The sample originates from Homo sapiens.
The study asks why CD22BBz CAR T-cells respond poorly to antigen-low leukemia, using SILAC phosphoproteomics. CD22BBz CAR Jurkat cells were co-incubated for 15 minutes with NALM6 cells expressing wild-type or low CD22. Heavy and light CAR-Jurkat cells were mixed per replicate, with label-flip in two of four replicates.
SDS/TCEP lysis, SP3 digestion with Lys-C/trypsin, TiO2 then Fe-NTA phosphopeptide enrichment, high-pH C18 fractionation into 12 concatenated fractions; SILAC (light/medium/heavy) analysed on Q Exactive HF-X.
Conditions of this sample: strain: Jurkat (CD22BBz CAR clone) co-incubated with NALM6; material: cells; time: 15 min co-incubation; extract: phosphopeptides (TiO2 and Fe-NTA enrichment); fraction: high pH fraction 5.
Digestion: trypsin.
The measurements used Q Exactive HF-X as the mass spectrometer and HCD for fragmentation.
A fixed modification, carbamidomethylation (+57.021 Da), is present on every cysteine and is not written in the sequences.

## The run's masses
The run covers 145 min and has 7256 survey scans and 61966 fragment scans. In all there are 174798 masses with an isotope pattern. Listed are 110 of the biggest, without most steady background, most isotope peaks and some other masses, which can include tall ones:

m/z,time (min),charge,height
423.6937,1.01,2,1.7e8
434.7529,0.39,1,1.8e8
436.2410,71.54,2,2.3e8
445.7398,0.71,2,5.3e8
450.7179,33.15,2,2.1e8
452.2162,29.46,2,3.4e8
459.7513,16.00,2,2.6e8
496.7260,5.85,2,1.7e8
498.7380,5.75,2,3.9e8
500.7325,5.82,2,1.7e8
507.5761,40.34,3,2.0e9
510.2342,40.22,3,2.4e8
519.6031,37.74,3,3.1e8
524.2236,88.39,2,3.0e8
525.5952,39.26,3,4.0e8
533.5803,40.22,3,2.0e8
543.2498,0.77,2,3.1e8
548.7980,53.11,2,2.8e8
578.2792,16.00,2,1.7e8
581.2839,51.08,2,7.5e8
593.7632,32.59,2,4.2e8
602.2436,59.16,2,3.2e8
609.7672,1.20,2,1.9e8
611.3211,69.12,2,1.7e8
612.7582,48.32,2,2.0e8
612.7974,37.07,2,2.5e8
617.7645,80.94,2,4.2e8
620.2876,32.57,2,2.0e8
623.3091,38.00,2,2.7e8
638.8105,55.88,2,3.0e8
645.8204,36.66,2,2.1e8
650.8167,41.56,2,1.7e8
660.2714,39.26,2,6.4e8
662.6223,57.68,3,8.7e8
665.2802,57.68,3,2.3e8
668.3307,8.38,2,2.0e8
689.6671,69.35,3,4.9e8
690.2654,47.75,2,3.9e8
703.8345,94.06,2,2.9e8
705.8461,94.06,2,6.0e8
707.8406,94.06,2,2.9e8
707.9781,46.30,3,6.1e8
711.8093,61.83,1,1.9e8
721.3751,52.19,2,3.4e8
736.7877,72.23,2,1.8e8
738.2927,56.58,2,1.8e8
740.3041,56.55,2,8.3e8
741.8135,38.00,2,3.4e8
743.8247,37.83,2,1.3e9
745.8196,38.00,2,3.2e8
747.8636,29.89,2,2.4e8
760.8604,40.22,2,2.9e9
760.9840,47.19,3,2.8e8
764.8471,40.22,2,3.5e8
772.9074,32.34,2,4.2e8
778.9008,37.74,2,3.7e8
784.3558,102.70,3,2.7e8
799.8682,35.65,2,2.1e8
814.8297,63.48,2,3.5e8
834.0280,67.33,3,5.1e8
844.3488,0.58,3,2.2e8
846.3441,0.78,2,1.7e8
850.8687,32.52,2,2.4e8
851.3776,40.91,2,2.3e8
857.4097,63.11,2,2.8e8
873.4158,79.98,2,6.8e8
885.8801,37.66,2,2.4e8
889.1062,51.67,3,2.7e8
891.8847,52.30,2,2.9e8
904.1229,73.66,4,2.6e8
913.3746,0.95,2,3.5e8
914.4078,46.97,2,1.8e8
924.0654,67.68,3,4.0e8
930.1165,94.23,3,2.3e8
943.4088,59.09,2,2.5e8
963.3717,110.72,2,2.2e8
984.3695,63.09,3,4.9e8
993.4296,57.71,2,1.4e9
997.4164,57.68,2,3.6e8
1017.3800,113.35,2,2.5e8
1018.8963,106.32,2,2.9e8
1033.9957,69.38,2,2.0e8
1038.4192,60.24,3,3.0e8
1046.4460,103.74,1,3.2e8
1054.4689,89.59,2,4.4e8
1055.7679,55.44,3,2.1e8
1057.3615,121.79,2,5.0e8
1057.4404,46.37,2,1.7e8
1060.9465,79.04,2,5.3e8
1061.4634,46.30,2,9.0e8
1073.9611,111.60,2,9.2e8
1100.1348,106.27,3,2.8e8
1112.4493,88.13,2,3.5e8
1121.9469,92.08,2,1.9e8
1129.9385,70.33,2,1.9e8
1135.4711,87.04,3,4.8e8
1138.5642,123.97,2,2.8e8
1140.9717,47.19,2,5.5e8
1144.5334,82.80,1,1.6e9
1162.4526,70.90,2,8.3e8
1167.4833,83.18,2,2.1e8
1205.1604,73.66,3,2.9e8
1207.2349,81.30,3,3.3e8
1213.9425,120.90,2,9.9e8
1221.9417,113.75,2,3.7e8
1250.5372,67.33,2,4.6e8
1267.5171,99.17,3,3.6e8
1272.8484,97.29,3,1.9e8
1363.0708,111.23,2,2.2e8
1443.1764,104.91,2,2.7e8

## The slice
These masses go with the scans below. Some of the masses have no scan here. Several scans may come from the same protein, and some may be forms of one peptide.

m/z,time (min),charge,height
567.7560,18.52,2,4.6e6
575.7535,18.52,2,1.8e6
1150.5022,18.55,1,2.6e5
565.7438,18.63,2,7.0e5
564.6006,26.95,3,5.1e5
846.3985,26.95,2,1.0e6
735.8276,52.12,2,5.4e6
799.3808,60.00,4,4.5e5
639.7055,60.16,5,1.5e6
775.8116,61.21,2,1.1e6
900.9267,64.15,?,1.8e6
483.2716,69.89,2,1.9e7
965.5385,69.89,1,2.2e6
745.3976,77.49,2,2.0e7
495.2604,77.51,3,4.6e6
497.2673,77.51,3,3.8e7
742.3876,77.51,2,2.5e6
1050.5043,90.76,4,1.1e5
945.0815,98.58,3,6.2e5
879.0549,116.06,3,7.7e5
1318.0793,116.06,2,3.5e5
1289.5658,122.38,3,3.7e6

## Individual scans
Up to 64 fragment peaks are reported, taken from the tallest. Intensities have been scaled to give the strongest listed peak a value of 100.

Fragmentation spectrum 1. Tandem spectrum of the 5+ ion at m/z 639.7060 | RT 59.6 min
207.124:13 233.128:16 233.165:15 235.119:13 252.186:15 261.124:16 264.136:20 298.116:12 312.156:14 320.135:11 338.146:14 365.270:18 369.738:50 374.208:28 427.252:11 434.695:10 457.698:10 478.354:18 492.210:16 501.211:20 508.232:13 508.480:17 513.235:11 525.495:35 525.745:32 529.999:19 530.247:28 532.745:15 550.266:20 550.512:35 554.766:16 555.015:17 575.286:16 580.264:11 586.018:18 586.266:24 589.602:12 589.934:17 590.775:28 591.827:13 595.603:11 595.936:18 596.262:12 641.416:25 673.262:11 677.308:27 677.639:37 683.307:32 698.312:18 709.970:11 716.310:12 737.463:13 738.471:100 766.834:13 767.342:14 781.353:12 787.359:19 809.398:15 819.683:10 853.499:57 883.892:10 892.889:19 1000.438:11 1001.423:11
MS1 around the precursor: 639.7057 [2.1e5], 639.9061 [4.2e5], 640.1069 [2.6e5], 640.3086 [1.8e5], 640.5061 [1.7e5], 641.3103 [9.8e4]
Candidate sequences: {"EAHHSNTHSPEVS(ph)HPHPPSPVDPYLLTK(+4)": "45%", "EAHHSNTHSPEVSHPHPPS(ph)PVDPYLLTK(+4)": "25%", "EAHHSNTHS(ph)PEVSHPHPPSPVDPYLLTK(+4)": "15%"}
Fragment annotation for the leading candidate:
y2+ 252.19
internal-PVD 312.16
b3-H2O+ 320.14
b3+ 338.15
y3+ 365.27
y6++ 369.74
internal-PYL 374.21
y7++ 427.25
b8++ 457.70
y4+ 478.35
b9-H2O++ 492.21
b9++ 501.21
y5+ 641.42
b13-H3PO4++ 698.31
y6+ 738.47
b14-H3PO4++ 766.83
b14-H3PO4++ 13C 767.34
b22+++ 819.68
y7+ 853.50
b16-H3PO4++ 883.89
b9+ 1001.42

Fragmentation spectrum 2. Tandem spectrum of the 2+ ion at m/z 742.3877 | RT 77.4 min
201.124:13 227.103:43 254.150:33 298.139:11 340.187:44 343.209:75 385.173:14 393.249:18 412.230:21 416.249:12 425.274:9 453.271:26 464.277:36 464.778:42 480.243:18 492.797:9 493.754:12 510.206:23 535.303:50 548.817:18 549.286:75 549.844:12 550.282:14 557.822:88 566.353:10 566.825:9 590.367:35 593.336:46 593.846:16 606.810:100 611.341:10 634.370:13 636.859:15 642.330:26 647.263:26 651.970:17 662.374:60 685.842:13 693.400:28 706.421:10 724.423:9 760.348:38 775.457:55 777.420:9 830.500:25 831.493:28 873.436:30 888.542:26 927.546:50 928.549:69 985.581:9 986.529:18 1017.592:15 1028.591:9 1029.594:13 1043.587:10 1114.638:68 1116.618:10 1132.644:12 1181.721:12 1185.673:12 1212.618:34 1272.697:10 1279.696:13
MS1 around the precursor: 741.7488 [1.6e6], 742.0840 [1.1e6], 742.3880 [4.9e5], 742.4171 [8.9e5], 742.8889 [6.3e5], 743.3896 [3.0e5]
Candidate sequences: {"ISAPELLLHS(ph)PAR": "99%"}
Fragment annotation:
b2+ 201.12
internal-PE 227.10
b3-H2O+ 254.15
internal-APE 298.14
internal-PEL 340.19
y3+ 343.21
internal-SAPE 385.17
y4-H3PO4+ 412.23
internal-PELL 453.27
b5-H2O+ 480.24
y4+ 510.21
y5-H3PO4+ 549.29
y10-H3PO4++ 557.82
internal-PELLL 566.35
b6-H2O+ 593.34
y10++ 606.81
b6+ 611.34
y12-H3PO4++ 636.86
y11++ 642.33
y5+ 647.26
y6-H3PO4+ 662.37
y12++ 685.84
precursor-H3PO4++ 693.40
b7-H2O+ 706.42
b7+ 724.42
y6+ 760.35
y7-H3PO4+ 775.46
y7+ 873.44
y8-H3PO4+ 888.54
y8+ 986.53
y9-H3PO4+ 1017.59
b10-H3PO4+ 1043.59
y10-H3PO4+ 1114.64
y11-H3PO4+ 1185.67
y10+ 1212.62
y12-H3PO4+ 1272.70

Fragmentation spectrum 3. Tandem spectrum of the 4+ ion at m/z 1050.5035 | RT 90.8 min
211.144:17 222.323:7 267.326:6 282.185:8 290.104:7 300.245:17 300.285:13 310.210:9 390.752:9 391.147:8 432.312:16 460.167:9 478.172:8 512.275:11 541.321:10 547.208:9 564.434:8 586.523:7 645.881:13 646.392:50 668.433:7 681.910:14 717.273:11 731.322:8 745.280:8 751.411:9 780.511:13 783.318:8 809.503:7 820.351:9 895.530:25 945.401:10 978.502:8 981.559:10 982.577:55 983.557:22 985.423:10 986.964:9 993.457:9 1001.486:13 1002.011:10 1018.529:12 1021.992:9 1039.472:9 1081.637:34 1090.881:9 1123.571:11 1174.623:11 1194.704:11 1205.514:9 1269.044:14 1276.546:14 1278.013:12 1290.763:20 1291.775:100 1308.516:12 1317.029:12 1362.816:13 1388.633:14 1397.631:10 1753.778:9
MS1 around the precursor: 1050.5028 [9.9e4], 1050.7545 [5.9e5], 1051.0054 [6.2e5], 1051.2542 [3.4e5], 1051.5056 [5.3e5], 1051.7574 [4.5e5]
Candidate sequences: {"SSDTSSTS(ph)PLNSSASQEELHQDEGLVAAPIVSNSEK(+4)PIAK(+4)": "45%", "SSDTSSTSPLNS(ph)SASQEELHQDEGLVAAPIVSNSEK(+4)PIAK(+4)": "10%", "SSDTSSTSPLNSS(ph)ASQEELHQDEGLVAAPIVSNSEK(+4)PIAK(+4)": "10%", "SSDTSSTSPLNSSAS(ph)QEELHQDEGLVAAPIVSNSEK(+4)PIAK(+4)": "10%"}
Fragment annotation for the leading candidate:
b3+ 290.10
y7++ 390.75
b4+ 391.15
y4+ 432.31
b5-H2O+ 460.17
b5+ 478.17
b6-H2O+ 547.21
y5+ 564.43
y7+ 780.51
b10-H3PO4+ 945.40
b24++ 1278.01
y12+ 1290.76
b34++ 1753.78

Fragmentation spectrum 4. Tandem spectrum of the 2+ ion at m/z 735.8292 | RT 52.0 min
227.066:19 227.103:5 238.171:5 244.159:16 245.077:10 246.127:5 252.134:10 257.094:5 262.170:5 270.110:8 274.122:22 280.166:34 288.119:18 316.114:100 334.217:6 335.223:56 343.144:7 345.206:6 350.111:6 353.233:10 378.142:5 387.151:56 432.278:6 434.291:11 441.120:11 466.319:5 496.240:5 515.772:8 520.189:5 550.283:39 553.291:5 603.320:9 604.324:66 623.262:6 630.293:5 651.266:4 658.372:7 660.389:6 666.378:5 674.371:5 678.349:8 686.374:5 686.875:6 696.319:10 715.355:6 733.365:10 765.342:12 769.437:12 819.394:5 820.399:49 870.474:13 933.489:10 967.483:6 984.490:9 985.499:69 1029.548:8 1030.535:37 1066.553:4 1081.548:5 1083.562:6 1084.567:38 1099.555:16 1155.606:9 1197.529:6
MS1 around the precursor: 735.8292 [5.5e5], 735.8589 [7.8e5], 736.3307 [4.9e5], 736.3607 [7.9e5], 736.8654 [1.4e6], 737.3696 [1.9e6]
Candidate sequences: {"LCS(ph)PLSEPGDPSK(+4)": "99%"}
Fragment annotation:
y2+ 238.17
a2+ 246.13
internal-PGD 270.11
b2+ 274.12
y3+ 335.22
b3-H3PO4+ 343.14
internal-S(ph)PL 378.14
b3+ 441.12
y10++ 515.77
y11-H3PO4++ 550.28
y6+ 604.32
y12-H3PO4++ 630.29
y7-H2O+ 715.36
y7+ 733.37
y8+ 820.40
y9+ 933.49
y10+ 1030.54
y11-H3PO4+ 1099.56
y11+ 1197.53

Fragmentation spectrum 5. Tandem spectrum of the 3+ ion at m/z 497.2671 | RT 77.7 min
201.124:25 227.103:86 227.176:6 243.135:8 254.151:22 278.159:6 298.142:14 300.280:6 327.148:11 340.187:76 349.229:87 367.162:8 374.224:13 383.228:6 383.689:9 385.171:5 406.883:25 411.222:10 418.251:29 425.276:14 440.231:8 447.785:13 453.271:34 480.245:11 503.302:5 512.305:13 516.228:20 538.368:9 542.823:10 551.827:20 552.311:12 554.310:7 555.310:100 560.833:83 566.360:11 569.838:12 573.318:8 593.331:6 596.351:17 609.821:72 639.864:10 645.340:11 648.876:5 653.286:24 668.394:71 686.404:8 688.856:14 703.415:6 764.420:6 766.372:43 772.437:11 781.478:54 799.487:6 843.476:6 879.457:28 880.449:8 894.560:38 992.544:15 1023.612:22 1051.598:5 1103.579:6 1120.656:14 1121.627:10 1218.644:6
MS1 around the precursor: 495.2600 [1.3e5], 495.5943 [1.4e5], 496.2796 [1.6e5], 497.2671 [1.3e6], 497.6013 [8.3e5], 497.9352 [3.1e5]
Relative to scan 2, the neutral mass is about 6.02 Da heavier. Shared peaks include scan 2's b2+. Moved by the same mass: scan 2's y3+ to 349.23, y4+ to 516.23, y5+ to 653.29, y6+ to 766.37, y7+ to 879.46.
Candidate sequences: {"ISAPELLLHS(ph)PAR(+6)": "99%"}
Fragment annotation:
b2+ 201.12
internal-PE 227.10
internal-LL 227.18
internal-EL 243.14
b3-H2O+ 254.15
y5-H3PO4++ 278.16
internal-APE 298.14
y5++ 327.15
internal-PEL 340.19
y3+ 349.23
y6++ 383.69
internal-SAPE 385.17
y10+++ 406.88
internal-APEL 411.22
y4-H3PO4+ 418.25
y7++ 440.23
y8-H3PO4++ 447.79
internal-PELL 453.27
b5-H2O+ 480.25
y9-H3PO4++ 512.31
y4+ 516.23
y5-H3PO4+ 555.31
y10-H3PO4++ 560.83
b6-H2O+ 593.33
y11-H3PO4++ 596.35
y10++ 609.82
y12-H3PO4++ 639.86
y11++ 645.34
y5+ 653.29
y6-H3PO4+ 668.39
y12++ 688.86
internal-PELLLH 703.42
y6+ 766.37
y7-H3PO4+ 781.48
y7+ 879.46
y8-H3PO4+ 894.56
y8+ 992.54
y9-H3PO4+ 1023.61
y9-H2O+ 1103.58
y10-H3PO4+ 1120.66
y10+ 1218.64

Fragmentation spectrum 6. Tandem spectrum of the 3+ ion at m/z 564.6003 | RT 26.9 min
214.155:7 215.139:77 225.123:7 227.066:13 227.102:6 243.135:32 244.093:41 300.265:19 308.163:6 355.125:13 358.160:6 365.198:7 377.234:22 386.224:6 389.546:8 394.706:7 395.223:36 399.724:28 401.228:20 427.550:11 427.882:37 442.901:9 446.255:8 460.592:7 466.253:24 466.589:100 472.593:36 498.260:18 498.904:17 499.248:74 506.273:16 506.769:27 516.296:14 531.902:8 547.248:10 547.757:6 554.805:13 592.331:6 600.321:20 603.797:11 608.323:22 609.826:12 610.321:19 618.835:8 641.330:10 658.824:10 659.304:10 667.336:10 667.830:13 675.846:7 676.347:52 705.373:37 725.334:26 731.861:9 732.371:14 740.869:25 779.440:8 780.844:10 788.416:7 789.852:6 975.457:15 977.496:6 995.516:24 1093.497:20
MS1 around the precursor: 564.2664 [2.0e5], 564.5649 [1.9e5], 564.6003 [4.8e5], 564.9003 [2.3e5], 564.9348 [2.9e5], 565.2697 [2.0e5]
Candidate sequences: {"LEDQLSEGR(+6)NS(ph)PEK(+4)": "95%"}
Fragment annotation:
a2+ 215.14
b2-H2O+ 225.12
b2+ 243.14
b3+ 358.16
y3+ 377.23
y4-H3PO4+ 446.26
y9-H3PO4++ 498.26
y9++ 547.25
y10-H3PO4++ 554.81
y10++ 603.80
y11-H3PO4++ 618.84
y11-H2O++ 658.82
y11-NH3++ 659.30
y11++ 667.83
y12-H3PO4++ 676.35
y12++ 725.33
y13-H3PO4++ 740.87
y7-H3PO4+ 779.44
y13-H2O++ 780.84
y13++ 789.85
y9-H3PO4+ 995.52
y9+ 1093.50

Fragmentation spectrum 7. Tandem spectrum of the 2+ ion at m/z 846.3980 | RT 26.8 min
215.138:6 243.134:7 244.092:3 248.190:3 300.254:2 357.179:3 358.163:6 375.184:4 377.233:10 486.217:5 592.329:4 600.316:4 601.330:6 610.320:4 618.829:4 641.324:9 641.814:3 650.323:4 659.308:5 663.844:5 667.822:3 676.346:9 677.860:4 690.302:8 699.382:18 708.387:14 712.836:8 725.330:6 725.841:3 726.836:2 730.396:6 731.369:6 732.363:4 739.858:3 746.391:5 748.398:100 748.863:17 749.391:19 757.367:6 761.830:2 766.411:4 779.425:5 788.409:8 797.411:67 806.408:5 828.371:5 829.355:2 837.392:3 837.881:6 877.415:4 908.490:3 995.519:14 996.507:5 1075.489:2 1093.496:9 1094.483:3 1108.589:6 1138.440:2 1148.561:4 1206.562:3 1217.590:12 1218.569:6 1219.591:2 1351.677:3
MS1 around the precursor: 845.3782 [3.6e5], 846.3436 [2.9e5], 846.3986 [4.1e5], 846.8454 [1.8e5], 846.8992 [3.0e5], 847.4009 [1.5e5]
The same neutral mass as scan 6, in a different charge state and at about the same time. Shared peaks include scan 6's b2+, b3+, y3+, y9+, y11++ and y12++.
Candidate sequences: {"LEDQLSEGR(+6)NS(ph)PEK(+4)": "99%"}
Fragment annotation:
a2+ 215.14
b2+ 243.13
internal-DQL 357.18
b3+ 358.16
y3+ 377.23
b4+ 486.22
y11-H3PO4++ 618.83
y11-NH3++ 659.31
y11++ 667.82
y12-H3PO4++ 676.35
y12++ 725.33
precursor-H3PO4++ 797.41
precursor-H2O++ 837.39
precursor-NH3++ 837.88
y7+ 877.42
y8-H3PO4+ 908.49
y9-H3PO4+ 995.52
y9-H2O+ 1075.49
y9+ 1093.50
y10-H3PO4+ 1108.59
b10+ 1148.56
y10+ 1206.56
b11-H3PO4+ 1217.59
y12-H3PO4+ 1351.68

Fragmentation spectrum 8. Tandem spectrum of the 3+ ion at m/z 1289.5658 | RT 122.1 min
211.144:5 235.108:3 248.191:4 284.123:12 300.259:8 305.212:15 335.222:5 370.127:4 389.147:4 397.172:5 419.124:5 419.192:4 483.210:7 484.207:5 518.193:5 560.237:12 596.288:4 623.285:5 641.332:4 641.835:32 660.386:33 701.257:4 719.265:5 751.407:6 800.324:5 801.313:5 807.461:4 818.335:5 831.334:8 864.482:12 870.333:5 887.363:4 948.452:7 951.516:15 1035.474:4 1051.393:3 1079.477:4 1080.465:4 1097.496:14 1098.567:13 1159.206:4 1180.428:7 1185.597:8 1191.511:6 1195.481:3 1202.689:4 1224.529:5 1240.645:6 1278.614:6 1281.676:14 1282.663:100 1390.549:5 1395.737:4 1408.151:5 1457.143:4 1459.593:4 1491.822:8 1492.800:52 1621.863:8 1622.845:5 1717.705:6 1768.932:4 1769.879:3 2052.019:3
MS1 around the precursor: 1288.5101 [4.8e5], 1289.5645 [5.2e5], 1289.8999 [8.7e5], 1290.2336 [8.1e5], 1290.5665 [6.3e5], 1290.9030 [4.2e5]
Candidate sequences: {"VCEENSVS(ph)PIGCNSSDPADFEPIPSFSGFPLDSPK(+4)": "85%", "VCEENSVSPIGCNSS(ph)DPADFEPIPSFSGFPLDSPK(+4)": "5%", "VCEENSVSPIGCNS(ph)SDPADFEPIPSFSGFPLDSPK(+4)": "5%"}
Fragment annotation for the leading candidate:
internal-PI 211.14
internal-SF 235.11
y2+ 248.19
internal-DPA 284.12
y3+ 335.22
b3+ 389.15
internal-CEE 419.12
internal-PSFS 419.19
b4+ 518.19
internal-PADFE 560.24
internal-PSFSGF 623.29
y12++ 641.84
y6+ 660.39
b6-H2O+ 701.26
b6+ 719.27
b7-H2O+ 800.32
b7-NH3+ 801.31
y7+ 807.46
b7+ 818.34
y8+ 864.48
b8-H3PO4+ 887.36
y9+ 951.52
b10-H3PO4+ 1097.50
y10+ 1098.57
y11+ 1185.60
b10+ 1195.48
y12+ 1282.66
y13+ 1395.74
y14+ 1492.80
y15+ 1621.86
b16-H3PO4+ 1717.71
y16+ 1768.93
y19+ 2052.02

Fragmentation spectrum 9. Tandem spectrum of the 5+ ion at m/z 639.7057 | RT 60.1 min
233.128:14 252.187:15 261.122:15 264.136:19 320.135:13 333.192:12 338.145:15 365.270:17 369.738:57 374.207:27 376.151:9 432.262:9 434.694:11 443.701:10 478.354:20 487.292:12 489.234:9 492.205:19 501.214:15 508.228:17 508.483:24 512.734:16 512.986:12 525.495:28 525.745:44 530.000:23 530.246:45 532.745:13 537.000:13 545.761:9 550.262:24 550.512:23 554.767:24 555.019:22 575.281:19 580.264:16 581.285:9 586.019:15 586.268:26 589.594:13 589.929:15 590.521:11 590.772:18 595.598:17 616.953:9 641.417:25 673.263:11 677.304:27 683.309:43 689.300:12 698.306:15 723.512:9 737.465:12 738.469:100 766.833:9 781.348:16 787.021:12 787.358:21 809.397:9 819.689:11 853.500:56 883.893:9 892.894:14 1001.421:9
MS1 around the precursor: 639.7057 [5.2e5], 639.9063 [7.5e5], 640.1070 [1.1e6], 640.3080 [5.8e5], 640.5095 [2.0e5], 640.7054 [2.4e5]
Candidate sequences: {"EAHHSNTHSPEVS(ph)HPHPPSPVDPYLLTK(+4)": "50%", "EAHHSNTHSPEVSHPHPPS(ph)PVDPYLLTK(+4)": "20%", "EAHHSNTHS(ph)PEVSHPHPPSPVDPYLLTK(+4)": "15%"}
Fragment annotation for the leading candidate:
y2+ 252.19
b3-H2O+ 320.14
b3+ 338.15
y3+ 365.27
y6++ 369.74
internal-PYL 374.21
internal-DPY 376.15
y4+ 478.35
internal-PYLL 487.29
internal-DPYL 489.23
b9-H2O++ 492.21
b9++ 501.21
y5+ 641.42
b13-H3PO4++ 698.31
y6+ 738.47
b14-H3PO4++ 766.83
b21+++ 781.35
b22+++ 819.69
y7+ 853.50
b16-H3PO4++ 883.89
b9+ 1001.42

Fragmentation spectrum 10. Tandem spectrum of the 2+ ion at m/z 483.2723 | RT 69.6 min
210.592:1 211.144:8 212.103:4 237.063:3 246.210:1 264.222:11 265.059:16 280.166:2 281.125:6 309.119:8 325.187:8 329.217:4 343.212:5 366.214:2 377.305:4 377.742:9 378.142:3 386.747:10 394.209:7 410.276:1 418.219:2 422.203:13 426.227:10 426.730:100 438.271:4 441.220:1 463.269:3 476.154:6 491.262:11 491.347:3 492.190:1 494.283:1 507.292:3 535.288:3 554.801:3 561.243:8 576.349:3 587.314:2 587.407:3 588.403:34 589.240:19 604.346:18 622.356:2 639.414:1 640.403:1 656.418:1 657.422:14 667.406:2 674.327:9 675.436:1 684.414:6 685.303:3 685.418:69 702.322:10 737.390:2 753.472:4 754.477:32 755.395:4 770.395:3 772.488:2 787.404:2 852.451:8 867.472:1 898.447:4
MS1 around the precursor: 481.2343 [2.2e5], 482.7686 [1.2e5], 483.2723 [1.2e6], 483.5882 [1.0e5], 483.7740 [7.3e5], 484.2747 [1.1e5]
Candidate sequences: {"IPS(ph)PNILK(+4)": "99%"}
Fragment annotation:
b2+ 211.14
internal-PN 212.10
internal-PS(ph)-CO 237.06
y2-H2O+ 246.21
y2+ 264.22
internal-PS(ph) 265.06
b3-H3PO4+ 280.17
internal-PNI 325.19
y6-H3PO4++ 329.22
y3+ 377.31
y7-H3PO4++ 377.74
b3+ 378.14
y7-NH3++ 418.22
y7++ 426.73
internal-PNIL 438.27
internal-PS(ph)PN 476.15
b5-H3PO4+ 491.26
y4+ 491.35
a5+ 561.24
y5+ 588.40
b5+ 589.24
b6-H3PO4+ 604.35
y6-H3PO4+ 657.42
a6+ 674.33
b6-NH3+ 685.30
b6+ 702.32
y6-H2O+ 737.39
y7-H3PO4+ 754.48
y6+ 755.40
y7+ 852.45

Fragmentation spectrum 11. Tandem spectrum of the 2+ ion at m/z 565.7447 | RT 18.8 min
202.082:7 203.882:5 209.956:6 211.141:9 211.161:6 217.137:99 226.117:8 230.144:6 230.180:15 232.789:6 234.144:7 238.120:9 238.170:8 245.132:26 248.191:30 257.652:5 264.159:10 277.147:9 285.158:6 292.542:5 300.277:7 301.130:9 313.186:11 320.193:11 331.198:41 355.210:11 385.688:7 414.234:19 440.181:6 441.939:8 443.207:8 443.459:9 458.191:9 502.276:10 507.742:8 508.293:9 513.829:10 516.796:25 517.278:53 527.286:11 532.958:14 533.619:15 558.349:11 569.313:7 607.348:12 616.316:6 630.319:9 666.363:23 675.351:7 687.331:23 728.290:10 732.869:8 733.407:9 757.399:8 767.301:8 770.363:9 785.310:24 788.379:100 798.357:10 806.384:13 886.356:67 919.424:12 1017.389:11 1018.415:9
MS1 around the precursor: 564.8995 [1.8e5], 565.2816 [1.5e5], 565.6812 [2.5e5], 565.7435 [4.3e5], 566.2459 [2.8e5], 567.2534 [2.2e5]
Candidate sequences: {"LMTGSET(ph)PSK": "85%", "LMTGS(ph)ETPSK": "10%"}
Fragment annotation for the leading candidate:
a2+ 217.14
y2+ 234.14
b2+ 245.13
y3-H2O+ 313.19
y3+ 331.20
y4-H3PO4+ 414.23
y6-H3PO4+ 630.32
y7-H3PO4+ 687.33
y6+ 728.29
y7-H2O+ 767.30
y7+ 785.31
y8-H3PO4+ 788.38
y8+ 886.36
y9-H3PO4+ 919.42
y9+ 1017.39

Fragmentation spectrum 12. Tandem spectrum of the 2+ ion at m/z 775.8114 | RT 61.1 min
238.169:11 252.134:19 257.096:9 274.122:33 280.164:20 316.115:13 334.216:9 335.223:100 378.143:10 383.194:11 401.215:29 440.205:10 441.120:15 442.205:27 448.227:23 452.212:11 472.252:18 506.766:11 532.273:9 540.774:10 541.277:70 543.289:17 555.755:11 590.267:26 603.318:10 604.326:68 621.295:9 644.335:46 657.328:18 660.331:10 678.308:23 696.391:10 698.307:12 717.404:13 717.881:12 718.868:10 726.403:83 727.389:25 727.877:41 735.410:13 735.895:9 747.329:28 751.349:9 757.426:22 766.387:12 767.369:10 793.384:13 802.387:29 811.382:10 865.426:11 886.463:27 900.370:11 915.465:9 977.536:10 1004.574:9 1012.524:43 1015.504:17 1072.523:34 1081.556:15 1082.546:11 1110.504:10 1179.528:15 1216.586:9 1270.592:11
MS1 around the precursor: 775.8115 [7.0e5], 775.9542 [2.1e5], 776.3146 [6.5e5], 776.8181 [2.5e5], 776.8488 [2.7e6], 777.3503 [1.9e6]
Compared with scan 4, the neutral mass is about 79.96 Da heavier. Shared peaks include that scan's b2+, b3+, y2+, y3+ and y6+. Shifted by that mass, divided by the ion's charge: scan 4's y8+ to 900.37, y10+ to 1110.50, y10++ to 555.76.
Candidate sequences: {"LCS(ph)PLS(ph)EPGDPSK(+4)": "99%"}
Fragment annotation:
y2+ 238.17
b2+ 274.12
y3+ 335.22
internal-S(ph)PL 378.14
b3+ 441.12
y10-H3PO4++ 506.77
y10++ 555.76
y11-H3PO4++ 590.27
y6+ 604.33
y8-H3PO4+ 802.39
y8+ 900.37
y9-H3PO4+ 915.47
y10-H3PO4+ 1012.52
y10+ 1110.50
y11-H3PO4+ 1179.53

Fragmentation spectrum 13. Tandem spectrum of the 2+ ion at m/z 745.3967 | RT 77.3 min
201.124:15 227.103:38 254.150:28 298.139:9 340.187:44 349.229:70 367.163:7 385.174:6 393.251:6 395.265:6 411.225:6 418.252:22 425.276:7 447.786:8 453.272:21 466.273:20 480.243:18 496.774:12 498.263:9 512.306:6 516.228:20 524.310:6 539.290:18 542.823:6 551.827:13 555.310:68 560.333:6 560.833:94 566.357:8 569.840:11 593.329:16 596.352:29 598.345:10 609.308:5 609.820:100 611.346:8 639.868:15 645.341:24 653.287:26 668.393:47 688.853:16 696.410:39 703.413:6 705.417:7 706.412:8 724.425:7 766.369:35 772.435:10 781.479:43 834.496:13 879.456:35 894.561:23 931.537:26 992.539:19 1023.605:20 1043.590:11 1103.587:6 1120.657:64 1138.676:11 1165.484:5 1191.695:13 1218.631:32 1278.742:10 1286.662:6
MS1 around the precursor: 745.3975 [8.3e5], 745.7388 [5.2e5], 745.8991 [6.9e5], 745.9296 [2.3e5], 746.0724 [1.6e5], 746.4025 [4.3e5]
The same neutral mass as scan 5, in a different charge state and at about the same time. The peaks in common include scan 5's y5+, y6+, y7+, y8+, y10+, y10++, y11++ and y12++.
Candidate sequences: {"ISAPELLLHS(ph)PAR(+6)": "99%"}
Fragment annotation:
b2+ 201.12
internal-PE 227.10
b3-H2O+ 254.15
internal-APE 298.14
internal-PEL 340.19
y3+ 349.23
internal-SAPE 385.17
internal-APEL 411.23
y4-H3PO4+ 418.25
y8-H3PO4++ 447.79
internal-PELL 453.27
b5-H2O+ 480.24
y8++ 496.77
y9-H3PO4++ 512.31
y4+ 516.23
y5-H3PO4+ 555.31
y10-H3PO4++ 560.83
internal-PELLL 566.36
b6-H2O+ 593.33
y11-H3PO4++ 596.35
y10++ 609.82
b6+ 611.35
y12-H3PO4++ 639.87
y11++ 645.34
y5+ 653.29
y6-H3PO4+ 668.39
y12++ 688.85
precursor-H3PO4++ 696.41
internal-PELLLH 703.41
b7-H2O+ 706.41
b7+ 724.43
y6+ 766.37
y7-H3PO4+ 781.48
y7+ 879.46
y8-H3PO4+ 894.56
y8+ 992.54
y9-H3PO4+ 1023.61
b10-H3PO4+ 1043.59
y10-H3PO4+ 1120.66
y11-H3PO4+ 1191.70
y10+ 1218.63

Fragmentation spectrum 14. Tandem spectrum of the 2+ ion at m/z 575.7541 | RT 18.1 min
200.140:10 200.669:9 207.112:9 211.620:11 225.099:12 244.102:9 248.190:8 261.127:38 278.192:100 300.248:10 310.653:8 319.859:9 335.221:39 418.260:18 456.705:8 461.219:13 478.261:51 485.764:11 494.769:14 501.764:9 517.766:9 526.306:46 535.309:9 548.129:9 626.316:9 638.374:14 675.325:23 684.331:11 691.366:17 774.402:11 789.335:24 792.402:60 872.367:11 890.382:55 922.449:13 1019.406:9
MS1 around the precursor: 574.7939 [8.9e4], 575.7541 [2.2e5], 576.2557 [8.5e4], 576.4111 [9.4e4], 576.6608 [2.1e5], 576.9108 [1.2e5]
Candidate sequences: {"LM(ox)TGSET(ph)PSK(+4)": "70%", "LM(ox)TGS(ph)ETPSK(+4)": "10%"}
Fragment annotation for the leading candidate:
b2+ 261.13
y3+ 335.22
y4-H3PO4+ 418.26
y7-H3PO4+ 691.37
y7+ 789.34
y8-H3PO4+ 792.40
y8-H2O+ 872.37
y8+ 890.38
y9-H2O+ 1019.41

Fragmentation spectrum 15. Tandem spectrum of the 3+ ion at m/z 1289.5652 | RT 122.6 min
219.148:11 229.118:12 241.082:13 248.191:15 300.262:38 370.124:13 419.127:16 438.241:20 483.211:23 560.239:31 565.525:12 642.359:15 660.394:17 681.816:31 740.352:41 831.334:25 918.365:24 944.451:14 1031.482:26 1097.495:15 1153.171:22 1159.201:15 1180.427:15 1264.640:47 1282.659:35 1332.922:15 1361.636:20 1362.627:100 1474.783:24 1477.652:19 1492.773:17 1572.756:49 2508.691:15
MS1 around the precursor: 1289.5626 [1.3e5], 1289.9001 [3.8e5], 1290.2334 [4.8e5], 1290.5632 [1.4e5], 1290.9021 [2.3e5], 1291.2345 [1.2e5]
Candidate sequences: {"VCEENSVSPIGCNSSDPADFEPIPSFSGFPLDS(ph)PK(+4)": "60%"}
Fragment annotation:
internal-LD 229.12
y2+ 248.19
internal-PADFE 560.24
y12++ 681.82
y6+ 740.35
y8+ 944.45
y9+ 1031.48
b10-H2O+ 1097.50
y12-H3PO4+ 1264.64
y12+ 1362.63
y14-H3PO4+ 1474.78
y14+ 1572.76

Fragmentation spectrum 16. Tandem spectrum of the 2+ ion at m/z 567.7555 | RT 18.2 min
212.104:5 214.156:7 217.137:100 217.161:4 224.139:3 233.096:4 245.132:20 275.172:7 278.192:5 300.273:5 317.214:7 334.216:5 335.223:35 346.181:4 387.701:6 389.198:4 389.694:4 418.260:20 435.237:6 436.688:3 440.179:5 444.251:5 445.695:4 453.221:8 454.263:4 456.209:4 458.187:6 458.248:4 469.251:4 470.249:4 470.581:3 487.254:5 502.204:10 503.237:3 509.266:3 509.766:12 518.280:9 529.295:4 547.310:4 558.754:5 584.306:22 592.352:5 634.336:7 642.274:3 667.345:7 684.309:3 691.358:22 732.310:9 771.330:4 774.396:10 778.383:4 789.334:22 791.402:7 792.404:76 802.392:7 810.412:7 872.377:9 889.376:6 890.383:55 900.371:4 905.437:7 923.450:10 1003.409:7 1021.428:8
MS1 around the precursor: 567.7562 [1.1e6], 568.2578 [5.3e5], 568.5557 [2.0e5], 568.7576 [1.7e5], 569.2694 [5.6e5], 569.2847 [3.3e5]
Relative to scan 11, the neutral mass is about 4.02 Da heavier. The peaks in common include scan 11's b2+. Moved by the same mass: scan 11's y3+ to 335.22, y6+ to 732.31, y7+ to 789.33, y8+ to 890.38, y9+ to 1021.43.
Candidate sequences: {"LMTGSET(ph)PSK(+4)": "90%", "LMTGS(ph)ETPSK(+4)": "5%"}
Fragment annotation for the leading candidate:
a2+ 217.14
internal-MT 233.10
b2+ 245.13
y3-H2O+ 317.21
y3+ 335.22
b3+ 346.18
y4-H3PO4+ 418.26
y8-H2O++ 436.69
y8++ 445.70
y9-H2O++ 502.20
y5-H3PO4+ 547.31
precursor-H2O++ 558.75
y6-H3PO4+ 634.34
y7-H3PO4+ 691.36
y6+ 732.31
y7-H2O+ 771.33
y7+ 789.33
y8-H3PO4+ 792.40
y8-H2O+ 872.38
y8+ 890.38
y9-H3PO4+ 923.45
y9-H2O+ 1003.41
y9+ 1021.43

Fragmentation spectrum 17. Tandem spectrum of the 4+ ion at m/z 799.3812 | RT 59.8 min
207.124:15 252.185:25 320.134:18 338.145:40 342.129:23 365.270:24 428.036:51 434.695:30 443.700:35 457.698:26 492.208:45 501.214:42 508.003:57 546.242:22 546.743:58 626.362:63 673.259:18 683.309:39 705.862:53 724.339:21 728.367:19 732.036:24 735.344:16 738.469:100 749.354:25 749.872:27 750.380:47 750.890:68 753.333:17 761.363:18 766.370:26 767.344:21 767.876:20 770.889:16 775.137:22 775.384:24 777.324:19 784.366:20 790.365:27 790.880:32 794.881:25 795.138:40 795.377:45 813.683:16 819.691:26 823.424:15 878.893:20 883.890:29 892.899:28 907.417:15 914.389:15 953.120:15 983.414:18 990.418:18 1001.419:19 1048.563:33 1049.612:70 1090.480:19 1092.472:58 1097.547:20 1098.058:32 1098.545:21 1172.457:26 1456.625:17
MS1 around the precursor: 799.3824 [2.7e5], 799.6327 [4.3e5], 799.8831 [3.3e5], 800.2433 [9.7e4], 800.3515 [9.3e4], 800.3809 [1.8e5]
Candidate sequences: {"EAHHSNTHSPEVSHPHPPS(ph)PVDPYLLTK(+4)": "85%"}
Fragment annotation:
y2+ 252.19
b3-H2O+ 320.13
b3+ 338.15
y3+ 365.27
b8++ 457.70
b9-H2O++ 492.21
b9++ 501.21
internal-PPS(ph)PVD 673.26
y12++ 705.86
y19+++ 732.04
y6+ 738.47
b7+ 777.32
precursor-H2O++++ 794.88
precursor-H2O++++ 13C 795.14
b22+++ 819.69
b16-H2O++ 883.89
b16++ 892.90
b8+ 914.39
y25+++ 953.12
b9-H2O+ 983.41
b9+ 1001.42
y19-H3PO4++ 1048.56
y9+ 1049.61
y19++ 1097.55
y19++ 13C 1098.06

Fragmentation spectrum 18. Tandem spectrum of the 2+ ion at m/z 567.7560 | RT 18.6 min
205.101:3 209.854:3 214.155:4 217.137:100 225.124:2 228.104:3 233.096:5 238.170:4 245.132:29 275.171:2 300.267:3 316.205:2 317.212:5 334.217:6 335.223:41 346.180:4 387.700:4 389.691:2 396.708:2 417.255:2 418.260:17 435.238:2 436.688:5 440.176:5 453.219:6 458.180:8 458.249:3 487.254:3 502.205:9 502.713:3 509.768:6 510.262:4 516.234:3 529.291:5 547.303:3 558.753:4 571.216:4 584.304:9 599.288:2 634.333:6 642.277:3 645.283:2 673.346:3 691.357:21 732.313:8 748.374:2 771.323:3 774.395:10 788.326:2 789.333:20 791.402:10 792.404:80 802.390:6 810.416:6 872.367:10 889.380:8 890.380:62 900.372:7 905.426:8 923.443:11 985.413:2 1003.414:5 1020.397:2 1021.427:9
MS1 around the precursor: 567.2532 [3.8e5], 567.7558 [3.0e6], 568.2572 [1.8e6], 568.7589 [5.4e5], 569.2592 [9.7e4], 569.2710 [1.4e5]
The same precursor as scan 16 and at about the same time. Shared peaks include scan 16's b2+, b3+, y3+, y6+, y7+, y8+ and y9+.
Candidate sequences: {"LMTGSET(ph)PSK(+4)": "98%"}
Fragment annotation:
internal-MT-CO 205.10
a2+ 217.14
internal-MT 233.10
y2+ 238.17
b2+ 245.13
y3-H2O+ 317.21
y3+ 335.22
b3+ 346.18
y8-H3PO4++ 396.71
y4-H3PO4+ 418.26
y8-H2O++ 436.69
y9-H2O++ 502.21
y4+ 516.23
y5-H3PO4+ 547.30
precursor-H2O++ 558.75
y6-H3PO4+ 634.33
y5+ 645.28
y7-H3PO4+ 691.36
y6+ 732.31
y7-H2O+ 771.32
y7+ 789.33
y8-H3PO4+ 792.40
y8-H2O+ 872.37
y8+ 890.38
y9-H3PO4+ 923.44
y9-H2O+ 1003.41
y9+ 1021.43

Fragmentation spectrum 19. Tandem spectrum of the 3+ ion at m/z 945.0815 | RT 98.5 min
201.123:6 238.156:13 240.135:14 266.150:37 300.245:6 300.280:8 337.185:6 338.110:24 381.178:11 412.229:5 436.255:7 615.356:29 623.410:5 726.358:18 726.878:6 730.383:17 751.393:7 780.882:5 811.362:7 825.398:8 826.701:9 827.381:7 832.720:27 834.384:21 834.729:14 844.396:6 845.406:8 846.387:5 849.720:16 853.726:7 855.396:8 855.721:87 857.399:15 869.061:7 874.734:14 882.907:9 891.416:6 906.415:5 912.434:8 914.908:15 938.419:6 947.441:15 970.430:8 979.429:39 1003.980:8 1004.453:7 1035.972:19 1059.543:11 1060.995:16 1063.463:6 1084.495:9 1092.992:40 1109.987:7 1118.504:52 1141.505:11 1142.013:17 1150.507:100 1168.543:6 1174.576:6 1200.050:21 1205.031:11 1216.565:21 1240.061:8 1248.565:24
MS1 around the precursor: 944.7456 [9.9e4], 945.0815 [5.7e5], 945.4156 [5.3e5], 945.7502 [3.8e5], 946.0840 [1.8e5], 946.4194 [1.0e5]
Candidate sequences: {"LGS(ph)PVDNLEDM(ox)DR(+6)DDLTDDSVFTR(+6)": "99%"}
Fragment annotation:
b3-H3PO4+ 240.14
b4-H3PO4+ 337.19
b3+ 338.11
y3-NH3+ 412.23
b5-H3PO4+ 436.26
y5+ 615.36
y12++ 726.36
y6+ 730.38
y14-CH4SO++ 825.40
y7+ 845.41
y14++ 857.40
y15-CH4SO++ 882.91
y15++ 914.91
y16-H2O++ 970.43
y16++ 979.43
y17++ 1035.97
y9+ 1059.54
y18-CH4SO++ 1061.00
y18++ 1092.99
y19-CH4SO++ 1118.50
y19-H2O++ 1141.51
y19-H2O++ 13C 1142.01
y19++ 1150.51
y10+ 1174.58
y20++ 1200.05
y21-CH4SO++ 1216.57
y21-NH3++ 1240.06
y21++ 1248.57

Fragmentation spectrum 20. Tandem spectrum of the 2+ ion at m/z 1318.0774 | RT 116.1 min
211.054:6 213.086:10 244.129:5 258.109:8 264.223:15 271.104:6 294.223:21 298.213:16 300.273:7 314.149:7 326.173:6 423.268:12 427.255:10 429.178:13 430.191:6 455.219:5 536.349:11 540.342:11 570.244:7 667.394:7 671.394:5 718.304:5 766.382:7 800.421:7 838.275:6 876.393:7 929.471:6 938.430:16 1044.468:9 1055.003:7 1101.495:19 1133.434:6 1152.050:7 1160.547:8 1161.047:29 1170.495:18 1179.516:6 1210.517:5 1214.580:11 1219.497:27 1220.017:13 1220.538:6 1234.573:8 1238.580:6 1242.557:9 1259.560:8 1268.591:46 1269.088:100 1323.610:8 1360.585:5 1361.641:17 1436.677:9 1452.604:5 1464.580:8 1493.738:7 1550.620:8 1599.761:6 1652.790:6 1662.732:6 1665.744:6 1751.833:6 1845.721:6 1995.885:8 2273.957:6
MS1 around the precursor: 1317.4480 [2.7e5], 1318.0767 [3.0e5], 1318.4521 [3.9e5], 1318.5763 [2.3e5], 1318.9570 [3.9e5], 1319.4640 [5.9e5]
Candidate sequences: {"S(ph)FPDIEDEEK(+4)FLYGDEEEDLK(+4)": "99%"}
Fragment annotation:
internal-PD 213.09
y2+ 264.22
b3-H3PO4+ 314.15
internal-PDI 326.17
b4-H3PO4+ 429.18
internal-PDIED 570.24
y6+ 766.38
y8+ 938.43
y17++ 1055.00
y9+ 1101.50
y19-H2O++ 1152.05
y19++ 1161.05
y10+ 1214.58
y20++ 1234.57
precursor-H3PO4++ 1269.09
b11-H3PO4+ 1323.61
y11+ 1361.64
b12-H3PO4+ 1436.68
y12+ 1493.74
b13-H3PO4+ 1599.76
y14+ 1751.83
y16+ 1995.89
b19-H3PO4+ 2273.96

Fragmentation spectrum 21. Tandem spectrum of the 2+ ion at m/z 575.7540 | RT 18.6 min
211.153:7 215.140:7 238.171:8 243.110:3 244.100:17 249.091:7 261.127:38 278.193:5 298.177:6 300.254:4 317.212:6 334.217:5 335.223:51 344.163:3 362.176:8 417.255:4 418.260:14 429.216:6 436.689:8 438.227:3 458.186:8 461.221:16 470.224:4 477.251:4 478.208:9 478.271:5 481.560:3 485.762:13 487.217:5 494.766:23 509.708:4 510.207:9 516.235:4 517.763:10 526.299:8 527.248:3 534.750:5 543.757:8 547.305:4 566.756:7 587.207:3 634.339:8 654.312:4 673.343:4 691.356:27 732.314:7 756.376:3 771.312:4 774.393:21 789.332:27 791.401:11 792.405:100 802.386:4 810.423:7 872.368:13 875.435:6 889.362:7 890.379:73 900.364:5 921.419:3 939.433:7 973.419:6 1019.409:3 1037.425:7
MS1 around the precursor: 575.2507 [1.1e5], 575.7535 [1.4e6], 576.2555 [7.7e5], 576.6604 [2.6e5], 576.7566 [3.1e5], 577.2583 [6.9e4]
Against scan 18, the neutral mass is about 16.00 Da heavier. Recurring here: that scan's y2+, y3+, y4+, y6+, y7+ and y8+. Shifted by that mass: scan 18's b2+ to 261.13, b3+ to 362.18, y9+ to 1037.43.
Candidate sequences: {"LM(ox)TGSET(ph)PSK(+4)": "98%"}
Fragment annotation:
y2+ 238.17
internal-M(ox)T 249.09
b2+ 261.13
b3-CH4SO+ 298.18
y3-H2O+ 317.21
y3+ 335.22
b3-H2O+ 344.16
b3+ 362.18
y4-H3PO4+ 418.26
y8-H2O++ 436.69
y9-H3PO4++ 470.22
y9-H2O++ 510.21
y4+ 516.24
precursor-CH4SO++ 543.76
y5-H3PO4+ 547.31
precursor-H2O++ 566.76
y6-H3PO4+ 634.34
y7-H3PO4+ 691.36
y6+ 732.31
y7-H2O+ 771.31
y7+ 789.33
y8-H3PO4+ 792.41
y8-H2O+ 872.37
y8+ 890.38
y9-H3PO4+ 939.43
y9-CH4SO+ 973.42
y9-H2O+ 1019.41
y9+ 1037.43

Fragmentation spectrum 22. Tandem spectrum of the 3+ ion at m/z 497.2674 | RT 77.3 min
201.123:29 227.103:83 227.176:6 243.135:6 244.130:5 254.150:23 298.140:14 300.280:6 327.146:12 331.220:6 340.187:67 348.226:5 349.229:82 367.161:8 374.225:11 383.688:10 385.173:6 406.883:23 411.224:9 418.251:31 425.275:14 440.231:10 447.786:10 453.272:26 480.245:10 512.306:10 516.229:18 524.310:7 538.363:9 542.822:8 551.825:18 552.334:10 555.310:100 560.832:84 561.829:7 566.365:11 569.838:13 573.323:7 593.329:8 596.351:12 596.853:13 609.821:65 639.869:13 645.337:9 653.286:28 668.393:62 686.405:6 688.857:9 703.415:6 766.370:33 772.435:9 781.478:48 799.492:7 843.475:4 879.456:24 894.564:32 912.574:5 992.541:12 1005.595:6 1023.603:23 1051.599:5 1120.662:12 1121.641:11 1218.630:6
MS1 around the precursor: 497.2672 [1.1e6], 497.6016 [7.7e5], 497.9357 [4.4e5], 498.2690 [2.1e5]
Same precursor as scan 5 and at about the same time. Recurring here: scan 5's y7+, y7++, y8+, y10+, y10++, y10+++, y11++ and y12++.
Candidate sequences: {"ISAPELLLHS(ph)PAR(+6)": "99%"}
Fragment annotation:
b2+ 201.12
internal-PE 227.10
internal-LL 227.18
internal-EL 243.14
b3-H2O+ 254.15
internal-APE 298.14
y5++ 327.15
y3-H2O+ 331.22
internal-PEL 340.19
y3+ 349.23
y6++ 383.69
internal-SAPE 385.17
y10+++ 406.88
internal-APEL 411.22
y4-H3PO4+ 418.25
y7++ 440.23
y8-H3PO4++ 447.79
internal-PELL 453.27
b5-H2O+ 480.25
y9-H3PO4++ 512.31
y4+ 516.23
y5-H3PO4+ 555.31
y10-H3PO4++ 560.83
b6-H2O+ 593.33
y11-H3PO4++ 596.35
y11-H3PO4++ 13C 596.85
y10++ 609.82
y12-H3PO4++ 639.87
y11++ 645.34
y5+ 653.29
y6-H3PO4+ 668.39
y12++ 688.86
internal-PELLLH 703.42
y6+ 766.37
y7-H3PO4+ 781.48
y7+ 879.46
y8-H3PO4+ 894.56
y8+ 992.54
y9-H3PO4+ 1023.60
y10-H3PO4+ 1120.66
y10+ 1218.63

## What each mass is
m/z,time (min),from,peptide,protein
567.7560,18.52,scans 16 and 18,LMTGSET(ph)PSK(+4),ZNF318
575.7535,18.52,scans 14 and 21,LM(ox)TGSET(ph)PSK(+4),ZNF318
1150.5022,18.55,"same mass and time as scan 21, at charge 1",LM(ox)TGSET(ph)PSK(+4),ZNF318
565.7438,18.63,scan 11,LMTGSET(ph)PSK (site uncertain),ZNF318
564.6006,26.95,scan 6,LEDQLSEGR(+6)NS(ph)PEK(+4),ZNF318
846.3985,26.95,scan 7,LEDQLSEGR(+6)NS(ph)PEK(+4),ZNF318
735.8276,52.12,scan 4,LCS(ph)PLSEPGDPSK(+4),ZNF318
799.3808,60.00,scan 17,EAHHSNTHSPEVSHPHPPS(ph)PVDPYLLTK(+4),ZNF318
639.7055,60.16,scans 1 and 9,EAHHSNTHSPEVS(ph)HPHPPSPVDPYLLTK(+4) (site uncertain),ZNF318
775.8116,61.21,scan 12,LCS(ph)PLS(ph)EPGDPSK(+4),ZNF318
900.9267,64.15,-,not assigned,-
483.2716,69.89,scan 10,IPS(ph)PNILK(+4),ZNF318
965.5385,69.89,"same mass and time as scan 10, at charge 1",IPS(ph)PNILK(+4),ZNF318
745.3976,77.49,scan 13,ISAPELLLHS(ph)PAR(+6),ZNF318
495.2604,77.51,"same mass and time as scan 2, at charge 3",ISAPELLLHS(ph)PAR,ZNF318
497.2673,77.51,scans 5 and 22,ISAPELLLHS(ph)PAR(+6),ZNF318
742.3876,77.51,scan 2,ISAPELLLHS(ph)PAR,ZNF318
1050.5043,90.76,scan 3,SSDTSSTS(ph)PLNSSASQEELHQDEGLVAAPIVSNSEK(+4)PIAK(+4) (only a guess),"ZNF318, if the peptide is right"
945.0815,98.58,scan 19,LGS(ph)PVDNLEDM(ox)DR(+6)DDLTDDSVFTR(+6),ZNF318
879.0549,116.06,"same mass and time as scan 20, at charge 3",S(ph)FPDIEDEEK(+4)FLYGDEEEDLK(+4),ZNF318
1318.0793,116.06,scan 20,S(ph)FPDIEDEEK(+4)FLYGDEEEDLK(+4),ZNF318
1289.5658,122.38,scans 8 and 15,VCEENSVS(ph)PIGCNSSDPADFEPIPSFSGFPLDSPK(+4) (site uncertain),ZNF318

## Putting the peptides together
- Scans 1, 2, 4, 5, 6, 7, 8, 9, 10, 11, 12, 13, 16, 17, 18, 19, 20, 21 and 22: 9 peptides of Zinc finger protein 318 (ZNF318, Q5VUA4). These scans cover residues 171-194, 527-547, 680-707, 1233-1246, 1841-1850, 1887-1899, 2043-2077, 2099-2106 and 2187-2199 of its 2279 residues. Scans 3, 14 and 15 may belong here too.